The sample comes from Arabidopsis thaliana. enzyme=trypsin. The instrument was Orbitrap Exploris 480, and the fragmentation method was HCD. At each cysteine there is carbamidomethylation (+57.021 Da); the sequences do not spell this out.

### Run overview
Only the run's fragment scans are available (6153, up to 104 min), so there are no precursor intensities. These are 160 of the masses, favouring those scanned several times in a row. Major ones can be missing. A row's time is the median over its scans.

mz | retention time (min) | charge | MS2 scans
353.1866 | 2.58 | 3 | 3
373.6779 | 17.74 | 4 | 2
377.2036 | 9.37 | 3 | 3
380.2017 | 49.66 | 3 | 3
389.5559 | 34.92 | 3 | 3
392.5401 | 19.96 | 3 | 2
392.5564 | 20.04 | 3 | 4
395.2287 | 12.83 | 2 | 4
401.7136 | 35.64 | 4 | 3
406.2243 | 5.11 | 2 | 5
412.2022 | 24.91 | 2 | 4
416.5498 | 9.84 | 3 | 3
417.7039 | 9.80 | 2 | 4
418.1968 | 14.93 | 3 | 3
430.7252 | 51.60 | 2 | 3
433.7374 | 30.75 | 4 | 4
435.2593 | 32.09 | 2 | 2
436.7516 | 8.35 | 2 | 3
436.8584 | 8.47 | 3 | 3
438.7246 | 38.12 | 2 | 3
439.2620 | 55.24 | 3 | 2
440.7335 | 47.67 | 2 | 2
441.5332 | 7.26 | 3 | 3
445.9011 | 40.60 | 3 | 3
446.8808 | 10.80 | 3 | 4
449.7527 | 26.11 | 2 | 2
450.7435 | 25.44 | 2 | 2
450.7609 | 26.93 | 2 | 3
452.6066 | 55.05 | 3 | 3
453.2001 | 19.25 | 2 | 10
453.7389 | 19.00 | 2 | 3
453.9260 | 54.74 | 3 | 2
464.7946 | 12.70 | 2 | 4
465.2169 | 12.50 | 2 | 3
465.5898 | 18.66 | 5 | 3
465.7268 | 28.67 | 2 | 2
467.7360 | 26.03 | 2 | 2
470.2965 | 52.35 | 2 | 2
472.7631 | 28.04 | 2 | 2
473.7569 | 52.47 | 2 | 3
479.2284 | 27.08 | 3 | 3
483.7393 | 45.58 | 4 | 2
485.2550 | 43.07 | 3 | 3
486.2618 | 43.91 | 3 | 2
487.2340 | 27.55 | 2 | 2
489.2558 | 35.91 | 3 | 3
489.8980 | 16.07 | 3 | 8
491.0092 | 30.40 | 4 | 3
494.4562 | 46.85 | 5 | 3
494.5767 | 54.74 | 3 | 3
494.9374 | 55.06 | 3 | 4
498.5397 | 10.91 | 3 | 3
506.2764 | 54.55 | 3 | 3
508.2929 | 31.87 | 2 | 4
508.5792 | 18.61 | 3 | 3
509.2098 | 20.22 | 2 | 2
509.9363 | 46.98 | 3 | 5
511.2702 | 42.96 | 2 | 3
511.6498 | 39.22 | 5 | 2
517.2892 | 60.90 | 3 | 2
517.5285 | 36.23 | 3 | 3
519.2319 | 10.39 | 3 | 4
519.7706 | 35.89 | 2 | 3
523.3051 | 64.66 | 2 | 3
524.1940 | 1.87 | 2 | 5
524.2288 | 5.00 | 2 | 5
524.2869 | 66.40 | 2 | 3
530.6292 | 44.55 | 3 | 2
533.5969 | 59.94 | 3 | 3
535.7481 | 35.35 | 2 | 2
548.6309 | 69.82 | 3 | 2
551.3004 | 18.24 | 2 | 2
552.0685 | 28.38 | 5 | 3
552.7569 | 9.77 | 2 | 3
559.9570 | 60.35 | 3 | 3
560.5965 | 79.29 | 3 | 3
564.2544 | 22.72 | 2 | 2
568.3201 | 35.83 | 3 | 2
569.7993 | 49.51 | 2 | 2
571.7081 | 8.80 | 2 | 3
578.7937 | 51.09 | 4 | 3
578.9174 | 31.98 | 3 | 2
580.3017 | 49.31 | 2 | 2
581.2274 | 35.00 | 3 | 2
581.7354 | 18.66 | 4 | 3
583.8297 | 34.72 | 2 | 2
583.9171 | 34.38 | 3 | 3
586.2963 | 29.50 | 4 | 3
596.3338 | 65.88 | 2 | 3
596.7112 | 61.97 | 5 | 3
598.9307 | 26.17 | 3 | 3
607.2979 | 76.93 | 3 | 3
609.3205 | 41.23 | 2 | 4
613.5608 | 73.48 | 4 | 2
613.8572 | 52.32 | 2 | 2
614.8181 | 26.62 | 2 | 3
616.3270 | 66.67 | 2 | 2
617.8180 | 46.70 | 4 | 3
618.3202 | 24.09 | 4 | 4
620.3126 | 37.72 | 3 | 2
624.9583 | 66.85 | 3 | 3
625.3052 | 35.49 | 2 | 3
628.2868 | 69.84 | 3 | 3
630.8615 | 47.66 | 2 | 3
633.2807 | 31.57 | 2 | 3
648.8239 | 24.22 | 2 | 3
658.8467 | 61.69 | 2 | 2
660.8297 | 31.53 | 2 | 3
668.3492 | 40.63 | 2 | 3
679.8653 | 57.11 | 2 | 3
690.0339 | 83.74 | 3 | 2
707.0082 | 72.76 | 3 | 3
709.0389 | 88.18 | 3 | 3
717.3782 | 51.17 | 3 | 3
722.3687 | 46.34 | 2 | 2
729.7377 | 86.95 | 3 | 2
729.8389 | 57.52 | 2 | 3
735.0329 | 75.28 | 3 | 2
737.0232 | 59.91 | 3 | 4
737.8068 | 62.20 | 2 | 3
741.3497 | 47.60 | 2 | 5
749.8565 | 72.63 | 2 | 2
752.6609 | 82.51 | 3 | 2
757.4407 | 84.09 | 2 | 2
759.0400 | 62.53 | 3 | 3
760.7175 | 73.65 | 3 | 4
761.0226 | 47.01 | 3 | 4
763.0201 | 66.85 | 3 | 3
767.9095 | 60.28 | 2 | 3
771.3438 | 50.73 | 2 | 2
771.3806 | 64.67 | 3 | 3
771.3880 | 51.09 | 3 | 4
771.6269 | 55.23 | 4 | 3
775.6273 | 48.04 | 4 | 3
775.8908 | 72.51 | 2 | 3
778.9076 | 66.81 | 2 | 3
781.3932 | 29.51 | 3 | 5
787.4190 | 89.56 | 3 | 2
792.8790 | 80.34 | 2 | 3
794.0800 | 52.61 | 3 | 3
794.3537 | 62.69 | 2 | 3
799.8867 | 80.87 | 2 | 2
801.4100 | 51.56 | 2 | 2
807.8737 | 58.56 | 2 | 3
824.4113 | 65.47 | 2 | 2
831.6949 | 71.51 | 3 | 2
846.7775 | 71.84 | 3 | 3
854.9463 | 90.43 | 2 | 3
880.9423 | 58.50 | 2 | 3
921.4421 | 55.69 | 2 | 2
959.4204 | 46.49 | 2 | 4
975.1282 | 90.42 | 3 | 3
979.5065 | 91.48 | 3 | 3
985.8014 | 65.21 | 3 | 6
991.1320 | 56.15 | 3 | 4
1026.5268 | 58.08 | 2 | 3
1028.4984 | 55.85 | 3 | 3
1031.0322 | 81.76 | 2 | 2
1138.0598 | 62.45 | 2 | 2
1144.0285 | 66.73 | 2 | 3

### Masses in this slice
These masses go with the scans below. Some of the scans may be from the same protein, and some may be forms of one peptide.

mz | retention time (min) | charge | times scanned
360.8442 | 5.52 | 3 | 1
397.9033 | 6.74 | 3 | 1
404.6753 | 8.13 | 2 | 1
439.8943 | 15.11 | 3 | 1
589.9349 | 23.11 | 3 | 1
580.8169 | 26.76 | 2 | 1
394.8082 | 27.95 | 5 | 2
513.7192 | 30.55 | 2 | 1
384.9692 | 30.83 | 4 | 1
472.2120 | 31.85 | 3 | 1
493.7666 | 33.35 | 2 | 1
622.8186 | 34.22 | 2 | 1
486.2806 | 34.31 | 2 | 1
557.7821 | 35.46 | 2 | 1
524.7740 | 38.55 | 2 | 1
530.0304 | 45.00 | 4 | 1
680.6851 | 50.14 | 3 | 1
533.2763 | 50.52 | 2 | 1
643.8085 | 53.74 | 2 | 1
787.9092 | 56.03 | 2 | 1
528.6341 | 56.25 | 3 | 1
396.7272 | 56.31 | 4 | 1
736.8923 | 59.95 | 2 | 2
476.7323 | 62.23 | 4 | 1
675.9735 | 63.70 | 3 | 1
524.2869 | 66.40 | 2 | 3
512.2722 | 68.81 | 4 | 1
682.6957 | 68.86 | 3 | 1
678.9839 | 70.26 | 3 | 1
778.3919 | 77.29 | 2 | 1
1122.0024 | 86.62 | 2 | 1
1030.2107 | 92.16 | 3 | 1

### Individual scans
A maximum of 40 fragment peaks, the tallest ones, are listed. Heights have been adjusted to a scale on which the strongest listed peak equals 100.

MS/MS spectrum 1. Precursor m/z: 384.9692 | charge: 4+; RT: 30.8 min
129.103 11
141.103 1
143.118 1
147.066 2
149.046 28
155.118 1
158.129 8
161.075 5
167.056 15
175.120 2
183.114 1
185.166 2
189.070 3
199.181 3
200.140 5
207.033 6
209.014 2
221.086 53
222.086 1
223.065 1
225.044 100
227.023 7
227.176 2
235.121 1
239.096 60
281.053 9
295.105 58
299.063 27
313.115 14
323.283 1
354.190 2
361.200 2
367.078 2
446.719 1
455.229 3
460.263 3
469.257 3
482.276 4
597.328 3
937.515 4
Rank 1: GMVLAKPGSITPHTK 0.60; alternatively other 0.40
Source protein: Elongation factor Tu, chloroplastic (TUFA, P17745), if the peptide is right
Peak identities:
129.10 y1-H2O
161.08 a2
482.28 y4
937.52 y9
469.26 y9^2+
189.07 b2

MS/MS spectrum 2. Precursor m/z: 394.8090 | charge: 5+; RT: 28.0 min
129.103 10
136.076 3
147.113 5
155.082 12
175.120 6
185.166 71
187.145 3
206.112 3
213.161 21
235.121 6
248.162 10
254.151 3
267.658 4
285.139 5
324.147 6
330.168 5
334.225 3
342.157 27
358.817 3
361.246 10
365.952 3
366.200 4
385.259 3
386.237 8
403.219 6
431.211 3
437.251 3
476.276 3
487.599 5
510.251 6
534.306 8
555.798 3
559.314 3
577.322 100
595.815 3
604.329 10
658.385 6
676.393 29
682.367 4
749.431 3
Rank 1: HFGPAPGVPHSHSKPYVR 0.99
Source protein: Large ribosomal subunit protein eL18y (RPL18B, P42791)
Peak identities:
342.16 b3
604.33 y10^2+
534.31 y4
510.25 b5
324.15 b3-H2O
175.12 y1
403.22 y10^3+
487.60 y13^3+
285.14 b2
682.37 y12^2+
267.66 y4^2+
749.43 y6
254.15 internal PGV
555.80 y9^2+
595.82 y10-NH3^2+
437.25 y3
136.08 immonium Y

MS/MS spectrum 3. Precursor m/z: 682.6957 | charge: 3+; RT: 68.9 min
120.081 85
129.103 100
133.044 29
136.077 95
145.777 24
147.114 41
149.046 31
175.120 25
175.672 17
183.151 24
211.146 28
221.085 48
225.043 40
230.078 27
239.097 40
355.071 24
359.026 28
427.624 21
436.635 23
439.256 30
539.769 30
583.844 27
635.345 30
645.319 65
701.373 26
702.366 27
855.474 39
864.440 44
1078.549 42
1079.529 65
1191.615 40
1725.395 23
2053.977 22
Rank 1: STKDNVPLIDVTQHGFFK 0.90
Source protein: Large ribosomal subunit protein uL15x (RPL27AC, P49637)
Peak identities:
129.10 y1-H2O
120.08 immonium F
645.32 b6
864.44 y7
1078.55 y9
147.11 y1
1191.62 y10
439.26 internal PLID
539.77 y9^2+
701.37 y12^2+

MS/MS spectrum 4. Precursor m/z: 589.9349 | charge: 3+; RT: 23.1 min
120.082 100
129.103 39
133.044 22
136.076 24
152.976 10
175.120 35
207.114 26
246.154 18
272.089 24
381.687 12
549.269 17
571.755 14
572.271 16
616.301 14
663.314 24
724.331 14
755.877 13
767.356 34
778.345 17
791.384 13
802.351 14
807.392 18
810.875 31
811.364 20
Rank 1: FSADRVDAQDNSSEAR 0.99
Source protein: Vesicle-associated protein 1-2 (PVA12, Q9SHC8)
Peak identities:
120.08 immonium F
175.12 y1
767.36 y14^2+
810.88 y15^2+
207.11 a2
663.31 y6
246.15 y2
549.27 y5
778.35 y7
802.35 y15-NH3^2+
791.38 b7

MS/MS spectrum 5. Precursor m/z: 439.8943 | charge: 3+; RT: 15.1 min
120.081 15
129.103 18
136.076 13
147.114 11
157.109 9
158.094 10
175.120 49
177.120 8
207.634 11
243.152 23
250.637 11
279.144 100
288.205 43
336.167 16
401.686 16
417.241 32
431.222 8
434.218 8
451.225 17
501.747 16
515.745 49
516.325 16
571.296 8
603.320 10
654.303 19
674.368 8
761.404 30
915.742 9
Rank 1: RREDNMVEIR 0.99
Source protein: Importin subunit alpha-2 (IMPA2, F4JL11) (or a close relative)
Peak identities:
279.14 b4^2+
175.12 y1
515.75 b8^2+
288.21 y2
761.40 y6
654.30 b5-NH3
451.23 b7^2+
336.17 b5^2+
401.69 b6^2+
516.33 y4
158.09 y1-NH3
157.11 b2^2+
434.22 precursor-NH3^3+

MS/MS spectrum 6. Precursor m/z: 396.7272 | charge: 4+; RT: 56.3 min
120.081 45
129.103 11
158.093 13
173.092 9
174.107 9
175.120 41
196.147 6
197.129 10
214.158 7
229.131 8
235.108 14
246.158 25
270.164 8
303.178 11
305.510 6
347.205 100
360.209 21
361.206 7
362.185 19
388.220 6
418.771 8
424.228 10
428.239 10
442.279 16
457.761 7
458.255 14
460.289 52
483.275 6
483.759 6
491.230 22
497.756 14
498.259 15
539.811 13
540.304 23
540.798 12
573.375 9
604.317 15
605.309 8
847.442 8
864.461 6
Rank 1: QIHEIKDFLLTAR 0.99
Source protein: Large ribosomal subunit protein eL38z/eL38y (RPL38A, O22860)
Peak identities:
347.21 y3
460.29 y4
120.08 immonium F
175.12 y1
246.16 y2
491.23 b4-NH3
362.19 b3-NH3
442.28 y4-H2O
498.26 b8-NH3^2+ 13C
604.32 b5-NH3
497.76 b8-NH3^2+
158.09 y1-NH3
573.38 y5
173.09 internal TA
174.11 y3^2+
229.13 y2-NH3
847.44 b7-NH3
214.16 a2
864.46 b7

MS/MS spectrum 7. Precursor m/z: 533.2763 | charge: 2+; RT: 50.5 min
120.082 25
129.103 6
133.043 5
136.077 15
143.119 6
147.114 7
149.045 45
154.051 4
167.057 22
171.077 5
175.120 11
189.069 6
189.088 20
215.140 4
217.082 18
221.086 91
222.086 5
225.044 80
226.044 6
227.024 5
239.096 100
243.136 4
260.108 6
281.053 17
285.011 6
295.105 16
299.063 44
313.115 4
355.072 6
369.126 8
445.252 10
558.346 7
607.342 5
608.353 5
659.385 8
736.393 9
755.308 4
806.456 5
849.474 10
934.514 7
Rank 1: MGAFTLGVNR 0.90
Source protein: Glutamate dehydrogenase 2 (GDH2, Q38946) (or a close relative)
Peak identities:
120.08 immonium F
175.12 y1
445.25 y4
659.39 y6
934.51 y9
558.35 y5
189.07 b2
260.11 b3
806.46 y7

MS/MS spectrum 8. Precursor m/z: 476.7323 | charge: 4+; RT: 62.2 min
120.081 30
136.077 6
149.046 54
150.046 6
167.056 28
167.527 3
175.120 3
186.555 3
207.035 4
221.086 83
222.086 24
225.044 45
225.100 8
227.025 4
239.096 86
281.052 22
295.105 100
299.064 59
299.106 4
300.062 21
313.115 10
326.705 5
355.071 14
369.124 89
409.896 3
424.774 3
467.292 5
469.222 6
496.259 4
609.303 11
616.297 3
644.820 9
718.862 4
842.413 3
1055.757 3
Rank 1: HSPFFAGYRPQFYMR 0.90
Source protein: Elongation factor Tu, chloroplastic (TUFA, P17745)
Peak identities:
120.08 immonium F
609.30 y9^2+
644.82 b11^2+
225.10 b2
469.22 b4
136.08 immonium Y
175.12 y1
616.30 b5

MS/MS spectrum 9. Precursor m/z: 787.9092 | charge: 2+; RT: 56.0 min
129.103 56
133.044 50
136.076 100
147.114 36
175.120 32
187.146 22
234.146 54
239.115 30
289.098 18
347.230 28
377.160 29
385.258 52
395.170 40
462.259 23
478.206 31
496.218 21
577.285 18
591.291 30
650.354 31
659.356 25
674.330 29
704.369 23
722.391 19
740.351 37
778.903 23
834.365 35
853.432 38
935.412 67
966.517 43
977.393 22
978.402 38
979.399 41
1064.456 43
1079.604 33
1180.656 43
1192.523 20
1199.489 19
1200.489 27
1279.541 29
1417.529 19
Rank 1: EQHTLIIYDDLSK 0.99
Source protein: ATP synthase subunit alpha, chloroplastic (atpA, P56757)
Peak identities:
136.08 immonium Y
129.10 y1-H2O
234.15 y2
966.52 y8
1180.66 y10
395.17 b3
853.43 y7
740.35 y6
147.11 y1
1079.60 y9
650.35 y11-H2O^2+
478.21 b4-H2O
591.29 b5-H2O
239.12 internal HT
377.16 b3-H2O
347.23 y3
659.36 y11^2+
778.90 precursor-H2O^2+
462.26 y4
496.22 b4
722.39 b6
577.29 y5

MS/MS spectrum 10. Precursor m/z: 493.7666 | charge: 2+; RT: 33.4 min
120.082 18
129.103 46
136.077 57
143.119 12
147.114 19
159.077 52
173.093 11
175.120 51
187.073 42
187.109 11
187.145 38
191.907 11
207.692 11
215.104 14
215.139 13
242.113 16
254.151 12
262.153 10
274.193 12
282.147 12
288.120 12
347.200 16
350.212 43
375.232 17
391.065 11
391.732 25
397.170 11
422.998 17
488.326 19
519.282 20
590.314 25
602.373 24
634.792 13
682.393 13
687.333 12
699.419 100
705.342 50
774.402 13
Rank 1: DATPNLTVR 0.99
Source protein: Peroxidase 3 (PER3, O23044)
Peak identities:
699.42 y6
159.08 a2
175.12 y1
350.21 y6^2+
187.07 b2
187.15 internal LT-CO
391.73 y7-H2O^2+
602.37 y5
488.33 y4
375.23 y3
215.14 internal LT
682.39 y6-NH3
274.19 y2
288.12 b3
173.09 internal AT

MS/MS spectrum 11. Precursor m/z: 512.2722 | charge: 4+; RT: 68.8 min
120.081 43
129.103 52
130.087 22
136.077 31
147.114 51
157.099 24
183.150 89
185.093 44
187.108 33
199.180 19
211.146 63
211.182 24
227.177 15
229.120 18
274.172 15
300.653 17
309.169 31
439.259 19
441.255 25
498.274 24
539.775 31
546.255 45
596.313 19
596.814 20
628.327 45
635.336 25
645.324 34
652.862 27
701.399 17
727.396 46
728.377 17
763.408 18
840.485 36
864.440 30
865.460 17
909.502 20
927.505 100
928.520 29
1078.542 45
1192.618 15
Same neutral mass as scan 3, in a different charge state and at about the same time. Recurring here: scan 3's b6, y1, y7, y9 and y9^2+.
Rank 1: STKDNVPLIDVTQHGFFK 0.99
Source protein: Large ribosomal subunit protein uL15x (RPL27AC, P49637)
Peak identities:
129.10 y1-H2O
147.11 y1
546.26 b5
1078.54 y9
120.08 immonium F
645.32 b6
539.78 y9^2+
864.44 y7
652.86 y11^2+
441.26 y3
635.34 y5
498.27 y4
130.09 y1-NH3
596.81 y10^2+ 13C
439.26 internal PLID
596.31 y10^2+
865.46 y15^2+

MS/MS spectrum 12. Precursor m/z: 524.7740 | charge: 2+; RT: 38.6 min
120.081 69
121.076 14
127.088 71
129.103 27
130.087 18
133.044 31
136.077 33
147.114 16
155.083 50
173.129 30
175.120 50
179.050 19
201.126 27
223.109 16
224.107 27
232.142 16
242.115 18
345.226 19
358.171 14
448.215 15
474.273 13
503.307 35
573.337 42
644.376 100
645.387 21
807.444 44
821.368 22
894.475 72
Rank 1: GPSYAVELGR 0.99
Source protein: Peroxidase 73 (PER73, Q43873)
Peak identities:
644.38 y6
894.48 y8
127.09 a2
175.12 y1
155.08 b2
807.44 y7
573.34 y5
136.08 immonium Y
224.11 b3-H2O
345.23 y3
242.12 b3
232.14 y2
474.27 y4

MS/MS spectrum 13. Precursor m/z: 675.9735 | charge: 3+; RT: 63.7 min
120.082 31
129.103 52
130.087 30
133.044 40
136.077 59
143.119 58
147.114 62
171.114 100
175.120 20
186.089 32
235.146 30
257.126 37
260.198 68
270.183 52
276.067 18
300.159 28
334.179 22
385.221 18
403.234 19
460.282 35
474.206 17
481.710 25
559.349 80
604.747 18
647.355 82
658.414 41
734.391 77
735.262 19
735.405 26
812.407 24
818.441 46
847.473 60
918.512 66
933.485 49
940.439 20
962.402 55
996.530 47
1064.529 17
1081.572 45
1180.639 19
Rank 1: M(+15.99)DNSRDLNMDCVVAEIK 0.99
Peak identities:
559.35 y5
260.20 y2
147.11 y1
962.40 b8
129.10 y1-H2O
270.18 internal VVA
933.49 y8
818.44 y7
658.41 y6
133.04 immonium C(cam)
460.28 y4
130.09 y1-NH3
300.16 internal VAE
481.71 b8^2+
735.26 b6
385.22 internal RDL
604.75 b10^2+
1064.53 y9
474.21 internal DLNM

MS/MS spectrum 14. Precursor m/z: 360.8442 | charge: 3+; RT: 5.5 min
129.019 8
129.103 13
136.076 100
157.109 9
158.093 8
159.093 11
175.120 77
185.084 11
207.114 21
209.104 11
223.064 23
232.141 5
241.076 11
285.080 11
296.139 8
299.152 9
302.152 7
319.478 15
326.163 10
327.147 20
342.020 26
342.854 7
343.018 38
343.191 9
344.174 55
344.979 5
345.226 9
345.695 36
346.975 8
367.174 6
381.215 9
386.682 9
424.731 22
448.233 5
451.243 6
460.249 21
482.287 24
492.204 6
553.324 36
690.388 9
Rank 1: no peptide assigned

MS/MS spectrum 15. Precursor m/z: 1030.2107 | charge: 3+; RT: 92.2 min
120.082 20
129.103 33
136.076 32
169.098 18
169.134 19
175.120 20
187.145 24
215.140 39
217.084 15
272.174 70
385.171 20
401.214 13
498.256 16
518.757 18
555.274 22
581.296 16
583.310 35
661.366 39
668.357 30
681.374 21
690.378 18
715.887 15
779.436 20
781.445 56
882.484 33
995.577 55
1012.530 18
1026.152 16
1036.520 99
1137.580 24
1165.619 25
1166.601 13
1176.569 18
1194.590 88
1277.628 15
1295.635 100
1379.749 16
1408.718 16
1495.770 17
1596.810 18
Rank 1: ITPVDDKLIPTGEITSITGTPYDFLEPR 0.99
Source protein: Aldose 1-epimerase (T23J7.130, Q9STT3)
Peak identities:
1295.64 y11
1036.52 y8
1194.59 y10
272.17 y2
995.58 b9
661.37 y5
215.14 b2
882.48 b8
136.08 immonium Y
1137.58 y9
187.15 a2
681.37 b13-H2O^2+
120.08 immonium F
175.12 y1
385.17 internal PTGE
1176.57 y10-H2O
690.38 b13^2+
518.76 y8^2+
1596.81 y14
1495.77 y13
498.26 internal PTGEI
1408.72 y12
1379.75 b13
1277.63 y11-H2O
401.21 y3

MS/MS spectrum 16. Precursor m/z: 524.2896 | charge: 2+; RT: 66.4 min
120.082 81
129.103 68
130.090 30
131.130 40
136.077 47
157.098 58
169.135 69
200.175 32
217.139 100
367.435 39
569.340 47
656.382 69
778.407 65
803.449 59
Rank 1: LMFSPPSLR 0.90
Source protein: Protein TRANSPARENT TESTA GLABRA 1 (TTG1, Q9XGN1)
Peak identities:
217.14 a2
120.08 immonium F
656.38 y6
803.45 y7
569.34 y5

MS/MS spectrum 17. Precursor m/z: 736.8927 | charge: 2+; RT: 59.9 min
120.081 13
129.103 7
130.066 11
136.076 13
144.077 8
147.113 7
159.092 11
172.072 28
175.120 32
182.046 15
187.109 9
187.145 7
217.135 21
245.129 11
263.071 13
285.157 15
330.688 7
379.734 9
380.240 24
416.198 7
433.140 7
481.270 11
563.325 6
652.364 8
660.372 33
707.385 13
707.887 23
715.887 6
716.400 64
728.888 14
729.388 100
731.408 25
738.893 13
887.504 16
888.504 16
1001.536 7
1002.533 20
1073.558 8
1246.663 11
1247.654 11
Rank 1: unassigned

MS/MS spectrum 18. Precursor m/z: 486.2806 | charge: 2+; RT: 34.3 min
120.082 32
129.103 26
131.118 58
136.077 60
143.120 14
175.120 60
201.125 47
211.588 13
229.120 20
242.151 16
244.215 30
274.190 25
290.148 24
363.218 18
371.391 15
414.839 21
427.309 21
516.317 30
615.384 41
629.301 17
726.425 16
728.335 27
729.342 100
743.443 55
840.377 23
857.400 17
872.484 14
Rank 1: VEQVLEVR 0.99
Source protein: DNA-directed RNA polymerase subunit beta'' (rpoC2, P56764)
Peak identities:
175.12 y1
743.44 y6
201.13 a2
615.38 y5
516.32 y4
274.19 y2
229.12 b2
363.22 y6-H2O^2+
726.43 y6-NH3
872.48 y7

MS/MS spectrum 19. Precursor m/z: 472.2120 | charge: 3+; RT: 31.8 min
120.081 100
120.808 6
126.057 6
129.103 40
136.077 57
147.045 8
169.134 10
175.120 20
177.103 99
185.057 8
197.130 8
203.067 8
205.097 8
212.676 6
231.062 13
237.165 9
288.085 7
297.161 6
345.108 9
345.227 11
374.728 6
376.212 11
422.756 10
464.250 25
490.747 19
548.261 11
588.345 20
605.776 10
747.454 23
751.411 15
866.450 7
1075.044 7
Rank 1: GFDDGGDYDGIRK 0.99
Source protein: Jacalin-related lectin 11 (JAL11, Q5XF82)
Peak identities:
120.08 immonium F
177.10 a2
136.08 immonium Y
129.10 y1-H2O
588.35 y5
490.75 y9^2+
751.41 y6
231.06 internal DD
376.21 y6^2+
548.26 y10^2+
605.78 y11^2+
237.17 y4^2+
345.11 internal DDGG
205.10 b2
203.07 internal DD-CO
866.45 y7
288.09 internal DDG

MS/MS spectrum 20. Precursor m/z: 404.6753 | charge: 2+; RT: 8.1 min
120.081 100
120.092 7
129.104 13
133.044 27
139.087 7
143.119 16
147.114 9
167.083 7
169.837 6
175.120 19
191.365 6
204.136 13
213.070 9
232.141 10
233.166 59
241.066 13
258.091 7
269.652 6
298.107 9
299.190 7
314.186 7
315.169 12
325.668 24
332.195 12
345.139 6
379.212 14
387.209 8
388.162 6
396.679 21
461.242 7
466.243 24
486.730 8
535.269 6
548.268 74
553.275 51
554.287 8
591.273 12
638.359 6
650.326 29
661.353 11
Rank 1: no confident match

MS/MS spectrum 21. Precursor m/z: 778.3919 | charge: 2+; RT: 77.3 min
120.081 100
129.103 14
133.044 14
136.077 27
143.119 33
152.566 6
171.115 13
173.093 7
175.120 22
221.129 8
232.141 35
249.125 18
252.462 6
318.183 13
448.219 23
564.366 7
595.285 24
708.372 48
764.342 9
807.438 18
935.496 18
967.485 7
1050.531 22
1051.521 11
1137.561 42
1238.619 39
Rank 1: GLFTSDQVLFTDGR 0.99
Source protein: Peroxidase 73 (PER73, Q43873) (or a close relative)
Peak identities:
120.08 immonium F
708.37 y6
1137.56 y10
1238.62 y11
232.14 y2
143.12 a2
595.29 y5
448.22 y4
175.12 y1
1050.53 y9
935.50 y8
249.13 internal FT
807.44 y7
318.18 b3
171.12 b2
221.13 internal FT-CO

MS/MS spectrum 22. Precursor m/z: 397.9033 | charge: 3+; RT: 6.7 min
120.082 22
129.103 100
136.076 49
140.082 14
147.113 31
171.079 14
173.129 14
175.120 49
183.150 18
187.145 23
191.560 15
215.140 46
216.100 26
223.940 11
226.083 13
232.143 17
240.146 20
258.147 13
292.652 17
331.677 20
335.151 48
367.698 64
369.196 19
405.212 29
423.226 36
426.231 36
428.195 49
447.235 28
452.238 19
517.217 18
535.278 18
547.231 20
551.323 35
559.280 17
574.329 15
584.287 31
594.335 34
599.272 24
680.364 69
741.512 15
Rank 1: KVIGPIHGASGR 0.90
Source protein: Jacalin-related lectin 11 (JAL11, Q5XF82)
Peak identities:
175.12 y1
426.23 y9^2+
447.24 y5
232.14 y2
292.65 y6^2+

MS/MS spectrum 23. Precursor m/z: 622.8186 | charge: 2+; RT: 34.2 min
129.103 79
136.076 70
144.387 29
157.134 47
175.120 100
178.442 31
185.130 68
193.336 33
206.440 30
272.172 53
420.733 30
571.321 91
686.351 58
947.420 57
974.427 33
Rank 1: IAINM(+15.99)DPTTPR 0.99
Source protein: Peroxidase 73 (PER73, Q43873)
Peak identities:
175.12 y1
571.32 y5
185.13 b2
686.35 y6
947.42 y8
272.17 y2
157.13 a2

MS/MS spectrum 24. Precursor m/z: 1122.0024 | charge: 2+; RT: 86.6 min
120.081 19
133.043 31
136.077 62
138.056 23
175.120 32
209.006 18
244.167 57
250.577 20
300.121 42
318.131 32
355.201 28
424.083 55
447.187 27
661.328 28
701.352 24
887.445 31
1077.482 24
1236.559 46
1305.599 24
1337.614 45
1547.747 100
Rank 1: TSEFCAPLTSFDWNDVEPK 0.90
Source protein: Protein TRANSPARENT TESTA GLABRA 1 (TTG1, Q9XGN1)
Peak identities:
1547.75 y13
244.17 y2
1236.56 y10
1337.61 y11
300.12 b3-H2O
318.13 b3
133.04 immonium C(cam)
661.33 internal PLTSFD
355.20 y3-H2O
447.19 b4-H2O
701.35 y6
120.08 immonium F

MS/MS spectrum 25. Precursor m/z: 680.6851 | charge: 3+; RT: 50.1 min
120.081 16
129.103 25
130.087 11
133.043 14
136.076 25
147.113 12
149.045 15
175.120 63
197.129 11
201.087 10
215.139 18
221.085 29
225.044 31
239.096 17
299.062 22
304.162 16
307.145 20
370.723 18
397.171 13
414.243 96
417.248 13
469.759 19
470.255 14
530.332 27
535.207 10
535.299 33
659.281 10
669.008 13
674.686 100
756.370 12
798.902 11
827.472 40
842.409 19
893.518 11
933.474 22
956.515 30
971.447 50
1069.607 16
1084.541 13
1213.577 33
Rank 1: LGQLKEASEIFEFMIER 0.90
Source protein: Pentatricopeptide repeat-containing protein At4g28010 (At4g28010, Q9SUD8)
Peak identities:
674.69 precursor-H2O^3+
414.24 b8^2+
175.12 y1
971.45 y7
827.47 b8
1213.58 y9
535.30 b10^2+
956.52 b9
933.47 b16^2+
469.76 b9-H2O^2+
370.72 b7^2+
1069.61 b10
120.08 immonium F
304.16 y2
417.25 y3
1084.54 y8
201.09 internal EA

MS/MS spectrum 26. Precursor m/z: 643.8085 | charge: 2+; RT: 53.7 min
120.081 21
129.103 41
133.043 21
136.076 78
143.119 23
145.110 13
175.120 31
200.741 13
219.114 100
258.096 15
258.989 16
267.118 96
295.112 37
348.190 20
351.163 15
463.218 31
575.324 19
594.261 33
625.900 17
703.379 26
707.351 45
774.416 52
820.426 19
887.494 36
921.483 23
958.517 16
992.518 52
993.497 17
Rank 1: YMATILMDSNK 0.99
Source protein: Protein TRANSPARENT TESTA GLABRA 1 (TTG1, Q9XGN1)
Peak identities:
267.12 a2
136.08 immonium Y
992.52 y9
707.35 y6
129.10 y1-H2O
295.11 b2
594.26 y5
463.22 y4
921.48 y8
348.19 y3
820.43 y7

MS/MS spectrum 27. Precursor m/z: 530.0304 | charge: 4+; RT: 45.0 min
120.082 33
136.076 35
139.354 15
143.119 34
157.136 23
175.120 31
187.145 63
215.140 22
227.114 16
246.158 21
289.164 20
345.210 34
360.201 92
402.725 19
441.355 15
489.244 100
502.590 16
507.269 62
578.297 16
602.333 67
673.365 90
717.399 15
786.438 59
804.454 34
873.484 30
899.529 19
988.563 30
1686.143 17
Rank 1: TIEELQQKILCGKSENAR 0.90
Peak identities:
489.24 y4
360.20 y3
187.15 a2
175.12 y1
215.14 b2
246.16 y2
Probable second peptide in the scan: AVAHQPISIAIEAGGR, charge 3, m/z 530.63; its peaks: y3 289.16, b5 507.27, y6 602.33, y7 673.37, y9 873.48, b10 988.56

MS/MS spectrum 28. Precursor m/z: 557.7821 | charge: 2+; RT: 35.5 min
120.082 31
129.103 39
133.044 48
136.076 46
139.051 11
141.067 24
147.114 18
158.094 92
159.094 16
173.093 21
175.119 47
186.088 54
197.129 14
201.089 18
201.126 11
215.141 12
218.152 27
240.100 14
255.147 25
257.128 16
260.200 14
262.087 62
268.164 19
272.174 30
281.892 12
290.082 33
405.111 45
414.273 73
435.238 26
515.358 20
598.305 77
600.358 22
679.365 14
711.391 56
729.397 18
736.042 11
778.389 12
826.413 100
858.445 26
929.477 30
Rank 1: NAAEEWPVAK 0.99
Source protein: Proton pump-interactor 1 (PPI1, O23144)
Peak identities:
158.09 a2
414.27 y4
711.39 y6-H2O
186.09 b2
129.10 y1-H2O
929.48 y8
218.15 y2
858.45 y7
600.36 y5
147.11 y1
729.40 y6
257.13 b3
159.09 immonium W
240.10 b3-NH3
201.13 y2-NH3
Probable second peptide in the scan: CEDIYYPR, charge 2, m/z 558.24; its peaks: y1 175.12, y2 272.17, b2 290.08, b3 405.11, y3 435.24, y4 598.31, y6 826.41

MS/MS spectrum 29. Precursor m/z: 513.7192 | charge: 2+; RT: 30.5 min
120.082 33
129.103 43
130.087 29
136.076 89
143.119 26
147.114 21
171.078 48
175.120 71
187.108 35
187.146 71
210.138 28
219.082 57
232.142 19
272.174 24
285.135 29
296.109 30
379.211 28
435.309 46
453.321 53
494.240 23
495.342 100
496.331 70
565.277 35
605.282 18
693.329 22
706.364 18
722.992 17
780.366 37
Rank 1: DMSQADFGR 0.99
Source protein: Adenosylhomocysteinase 1 (SAHH1, O23255) (or a close relative)
Peak identities:
175.12 y1
219.08 a2
780.37 y7
565.28 y5
120.08 immonium F
379.21 y3
494.24 y4
693.33 y6
232.14 y2

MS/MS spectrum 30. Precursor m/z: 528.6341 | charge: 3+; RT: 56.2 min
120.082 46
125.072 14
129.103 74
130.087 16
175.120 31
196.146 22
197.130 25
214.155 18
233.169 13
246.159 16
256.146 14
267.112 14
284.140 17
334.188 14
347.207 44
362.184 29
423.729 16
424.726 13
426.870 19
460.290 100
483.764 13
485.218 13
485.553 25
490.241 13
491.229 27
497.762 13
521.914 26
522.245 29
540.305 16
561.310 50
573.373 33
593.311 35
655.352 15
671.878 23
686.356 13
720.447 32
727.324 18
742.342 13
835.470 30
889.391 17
The same neutral mass as scan 6, in a different charge state and at about the same time. Shared peaks include scan 6's y1, y2, y3, y4 and y5.
Rank 1: QIHEIKDFLLTAR 0.99
Source protein: Large ribosomal subunit protein eL38z/eL38y (RPL38A, O22860)
Peak identities:
460.29 y4
120.08 immonium F
347.21 y3
573.37 y5
720.45 y6
175.12 y1
835.47 y7
362.18 b3-NH3
491.23 b4-NH3
671.88 y11^2+
214.16 a2
246.16 y2
423.73 b7-H2O^2+
267.11 internal HE
490.24 b4-H2O
497.76 b8-NH3^2+

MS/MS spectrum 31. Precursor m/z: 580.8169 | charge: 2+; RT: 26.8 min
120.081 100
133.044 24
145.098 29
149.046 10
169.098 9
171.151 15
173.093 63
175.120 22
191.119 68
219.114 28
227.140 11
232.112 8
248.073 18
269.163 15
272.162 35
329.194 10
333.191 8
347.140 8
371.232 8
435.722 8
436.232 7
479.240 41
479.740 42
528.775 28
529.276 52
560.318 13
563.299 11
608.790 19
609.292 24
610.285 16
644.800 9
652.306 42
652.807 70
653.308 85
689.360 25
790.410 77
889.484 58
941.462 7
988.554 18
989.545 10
Rank 1: TAVVTEQVTGR 0.99
Source protein: Aldose 1-epimerase (T23J7.130, Q9STT3)
Peak identities:
790.41 y7
173.09 b2
889.48 y8
272.16 b3
145.10 a2
689.36 y6
175.12 y1
988.55 y9
560.32 y5
333.19 y3
371.23 b4

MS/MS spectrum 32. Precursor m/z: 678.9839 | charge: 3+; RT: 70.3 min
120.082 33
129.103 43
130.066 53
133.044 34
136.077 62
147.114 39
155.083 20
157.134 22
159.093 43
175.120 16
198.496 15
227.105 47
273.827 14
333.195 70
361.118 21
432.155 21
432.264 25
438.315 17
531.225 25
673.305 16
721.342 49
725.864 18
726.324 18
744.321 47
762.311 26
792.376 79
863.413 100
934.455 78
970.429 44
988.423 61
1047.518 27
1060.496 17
Rank 1: EACKWSPELAAACEVWK 0.99
Source protein: Ribulose bisphosphate carboxylase large chain (rbcL, O03042)
Peak identities:
863.41 y7
792.38 y6
934.46 y8
333.20 y2
988.42 b8
721.34 y5
227.11 internal PE
744.32 b6-H2O
970.43 b8-H2O
159.09 immonium W
129.10 y1-H2O
147.11 y1
133.04 immonium C(cam)
1047.52 y9
432.26 y3
361.12 b3
432.16 internal AACE
673.31 precursor-NH3^3+

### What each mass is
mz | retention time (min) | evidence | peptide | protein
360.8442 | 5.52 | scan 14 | not assigned | -
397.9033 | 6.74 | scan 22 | KVIGPIHGASGR | JAL11
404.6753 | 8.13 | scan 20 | not assigned | -
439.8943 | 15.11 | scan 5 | RREDNMVEIR | IMPA2 (or a close relative)
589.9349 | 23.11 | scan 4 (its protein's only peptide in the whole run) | FSADRVDAQDNSSEAR | PVA12 (rests on one peptide)
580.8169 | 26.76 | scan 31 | TAVVTEQVTGR | T23J7.130
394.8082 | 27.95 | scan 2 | HFGPAPGVPHSHSKPYVR | RPL18B
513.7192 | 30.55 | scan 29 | DMSQADFGR | SAHH1 (or a close relative)
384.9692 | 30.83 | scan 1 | GMVLAKPGSITPHTK (uncertain) | TUFA, if the peptide is right
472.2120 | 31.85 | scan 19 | GFDDGGDYDGIRK | JAL11
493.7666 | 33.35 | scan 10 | DATPNLTVR | PER3
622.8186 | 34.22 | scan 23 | IAINM(+15.99)DPTTPR | PER73
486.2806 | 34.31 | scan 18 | VEQVLEVR | rpoC2
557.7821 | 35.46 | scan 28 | NAAEEWPVAK | PPI1
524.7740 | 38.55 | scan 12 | GPSYAVELGR | PER73
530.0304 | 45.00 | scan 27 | TIEELQQKILCGKSENAR | -
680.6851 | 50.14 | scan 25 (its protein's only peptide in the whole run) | LGQLKEASEIFEFMIER | At4g28010 (rests on one peptide)
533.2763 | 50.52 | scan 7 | MGAFTLGVNR | GDH2 (or a close relative)
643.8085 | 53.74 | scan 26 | YMATILMDSNK | TTG1
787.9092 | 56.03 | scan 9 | EQHTLIIYDDLSK | atpA
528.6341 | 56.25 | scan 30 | QIHEIKDFLLTAR | RPL38A
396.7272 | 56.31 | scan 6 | QIHEIKDFLLTAR | RPL38A
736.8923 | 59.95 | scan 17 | not assigned | -
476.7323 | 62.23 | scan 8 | HSPFFAGYRPQFYMR | TUFA
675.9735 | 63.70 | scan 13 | M(+15.99)DNSRDLNMDCVVAEIK | -
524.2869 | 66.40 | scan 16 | LMFSPPSLR | TTG1
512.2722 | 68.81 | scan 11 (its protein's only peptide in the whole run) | STKDNVPLIDVTQHGFFK | RPL27AC (rests on one peptide)
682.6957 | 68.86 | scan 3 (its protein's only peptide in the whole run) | STKDNVPLIDVTQHGFFK | RPL27AC (rests on one peptide)
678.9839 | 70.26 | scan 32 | EACKWSPELAAACEVWK | rbcL
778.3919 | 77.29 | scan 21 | GLFTSDQVLFTDGR | PER73 (or a close relative)
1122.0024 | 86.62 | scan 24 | TSEFCAPLTSFDWNDVEPK | TTG1
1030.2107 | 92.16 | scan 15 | ITPVDDKLIPTGEITSITGTPYDFLEPR | T23J7.130

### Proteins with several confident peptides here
- Scans 12, 21 and 23: 3 peptides of Peroxidase 73 (PER73, Q43873). These scans cover residues 142-151, 244-254 and 269-282 of its 329 residues. 1 of the peptides could also come from a close relative.
- Scans 15 and 31: 2 peptides of Aldose 1-epimerase (T23J7.130, Q9STT3). These scans cover residues 217-244 and 274-284 of its 358 residues.
- Scans 16, 24 and 26: 3 peptides of Protein TRANSPARENT TESTA GLABRA 1 (TTG1, Q9XGN1). These scans cover residues 82-90, 128-146 and 234-244 of its 341 residues.
- Scans 19 and 22: 2 peptides of Jacalin-related lectin 11 (JAL11, Q5XF82). These scans cover residues 50-61 and 160-172 of its 444 residues.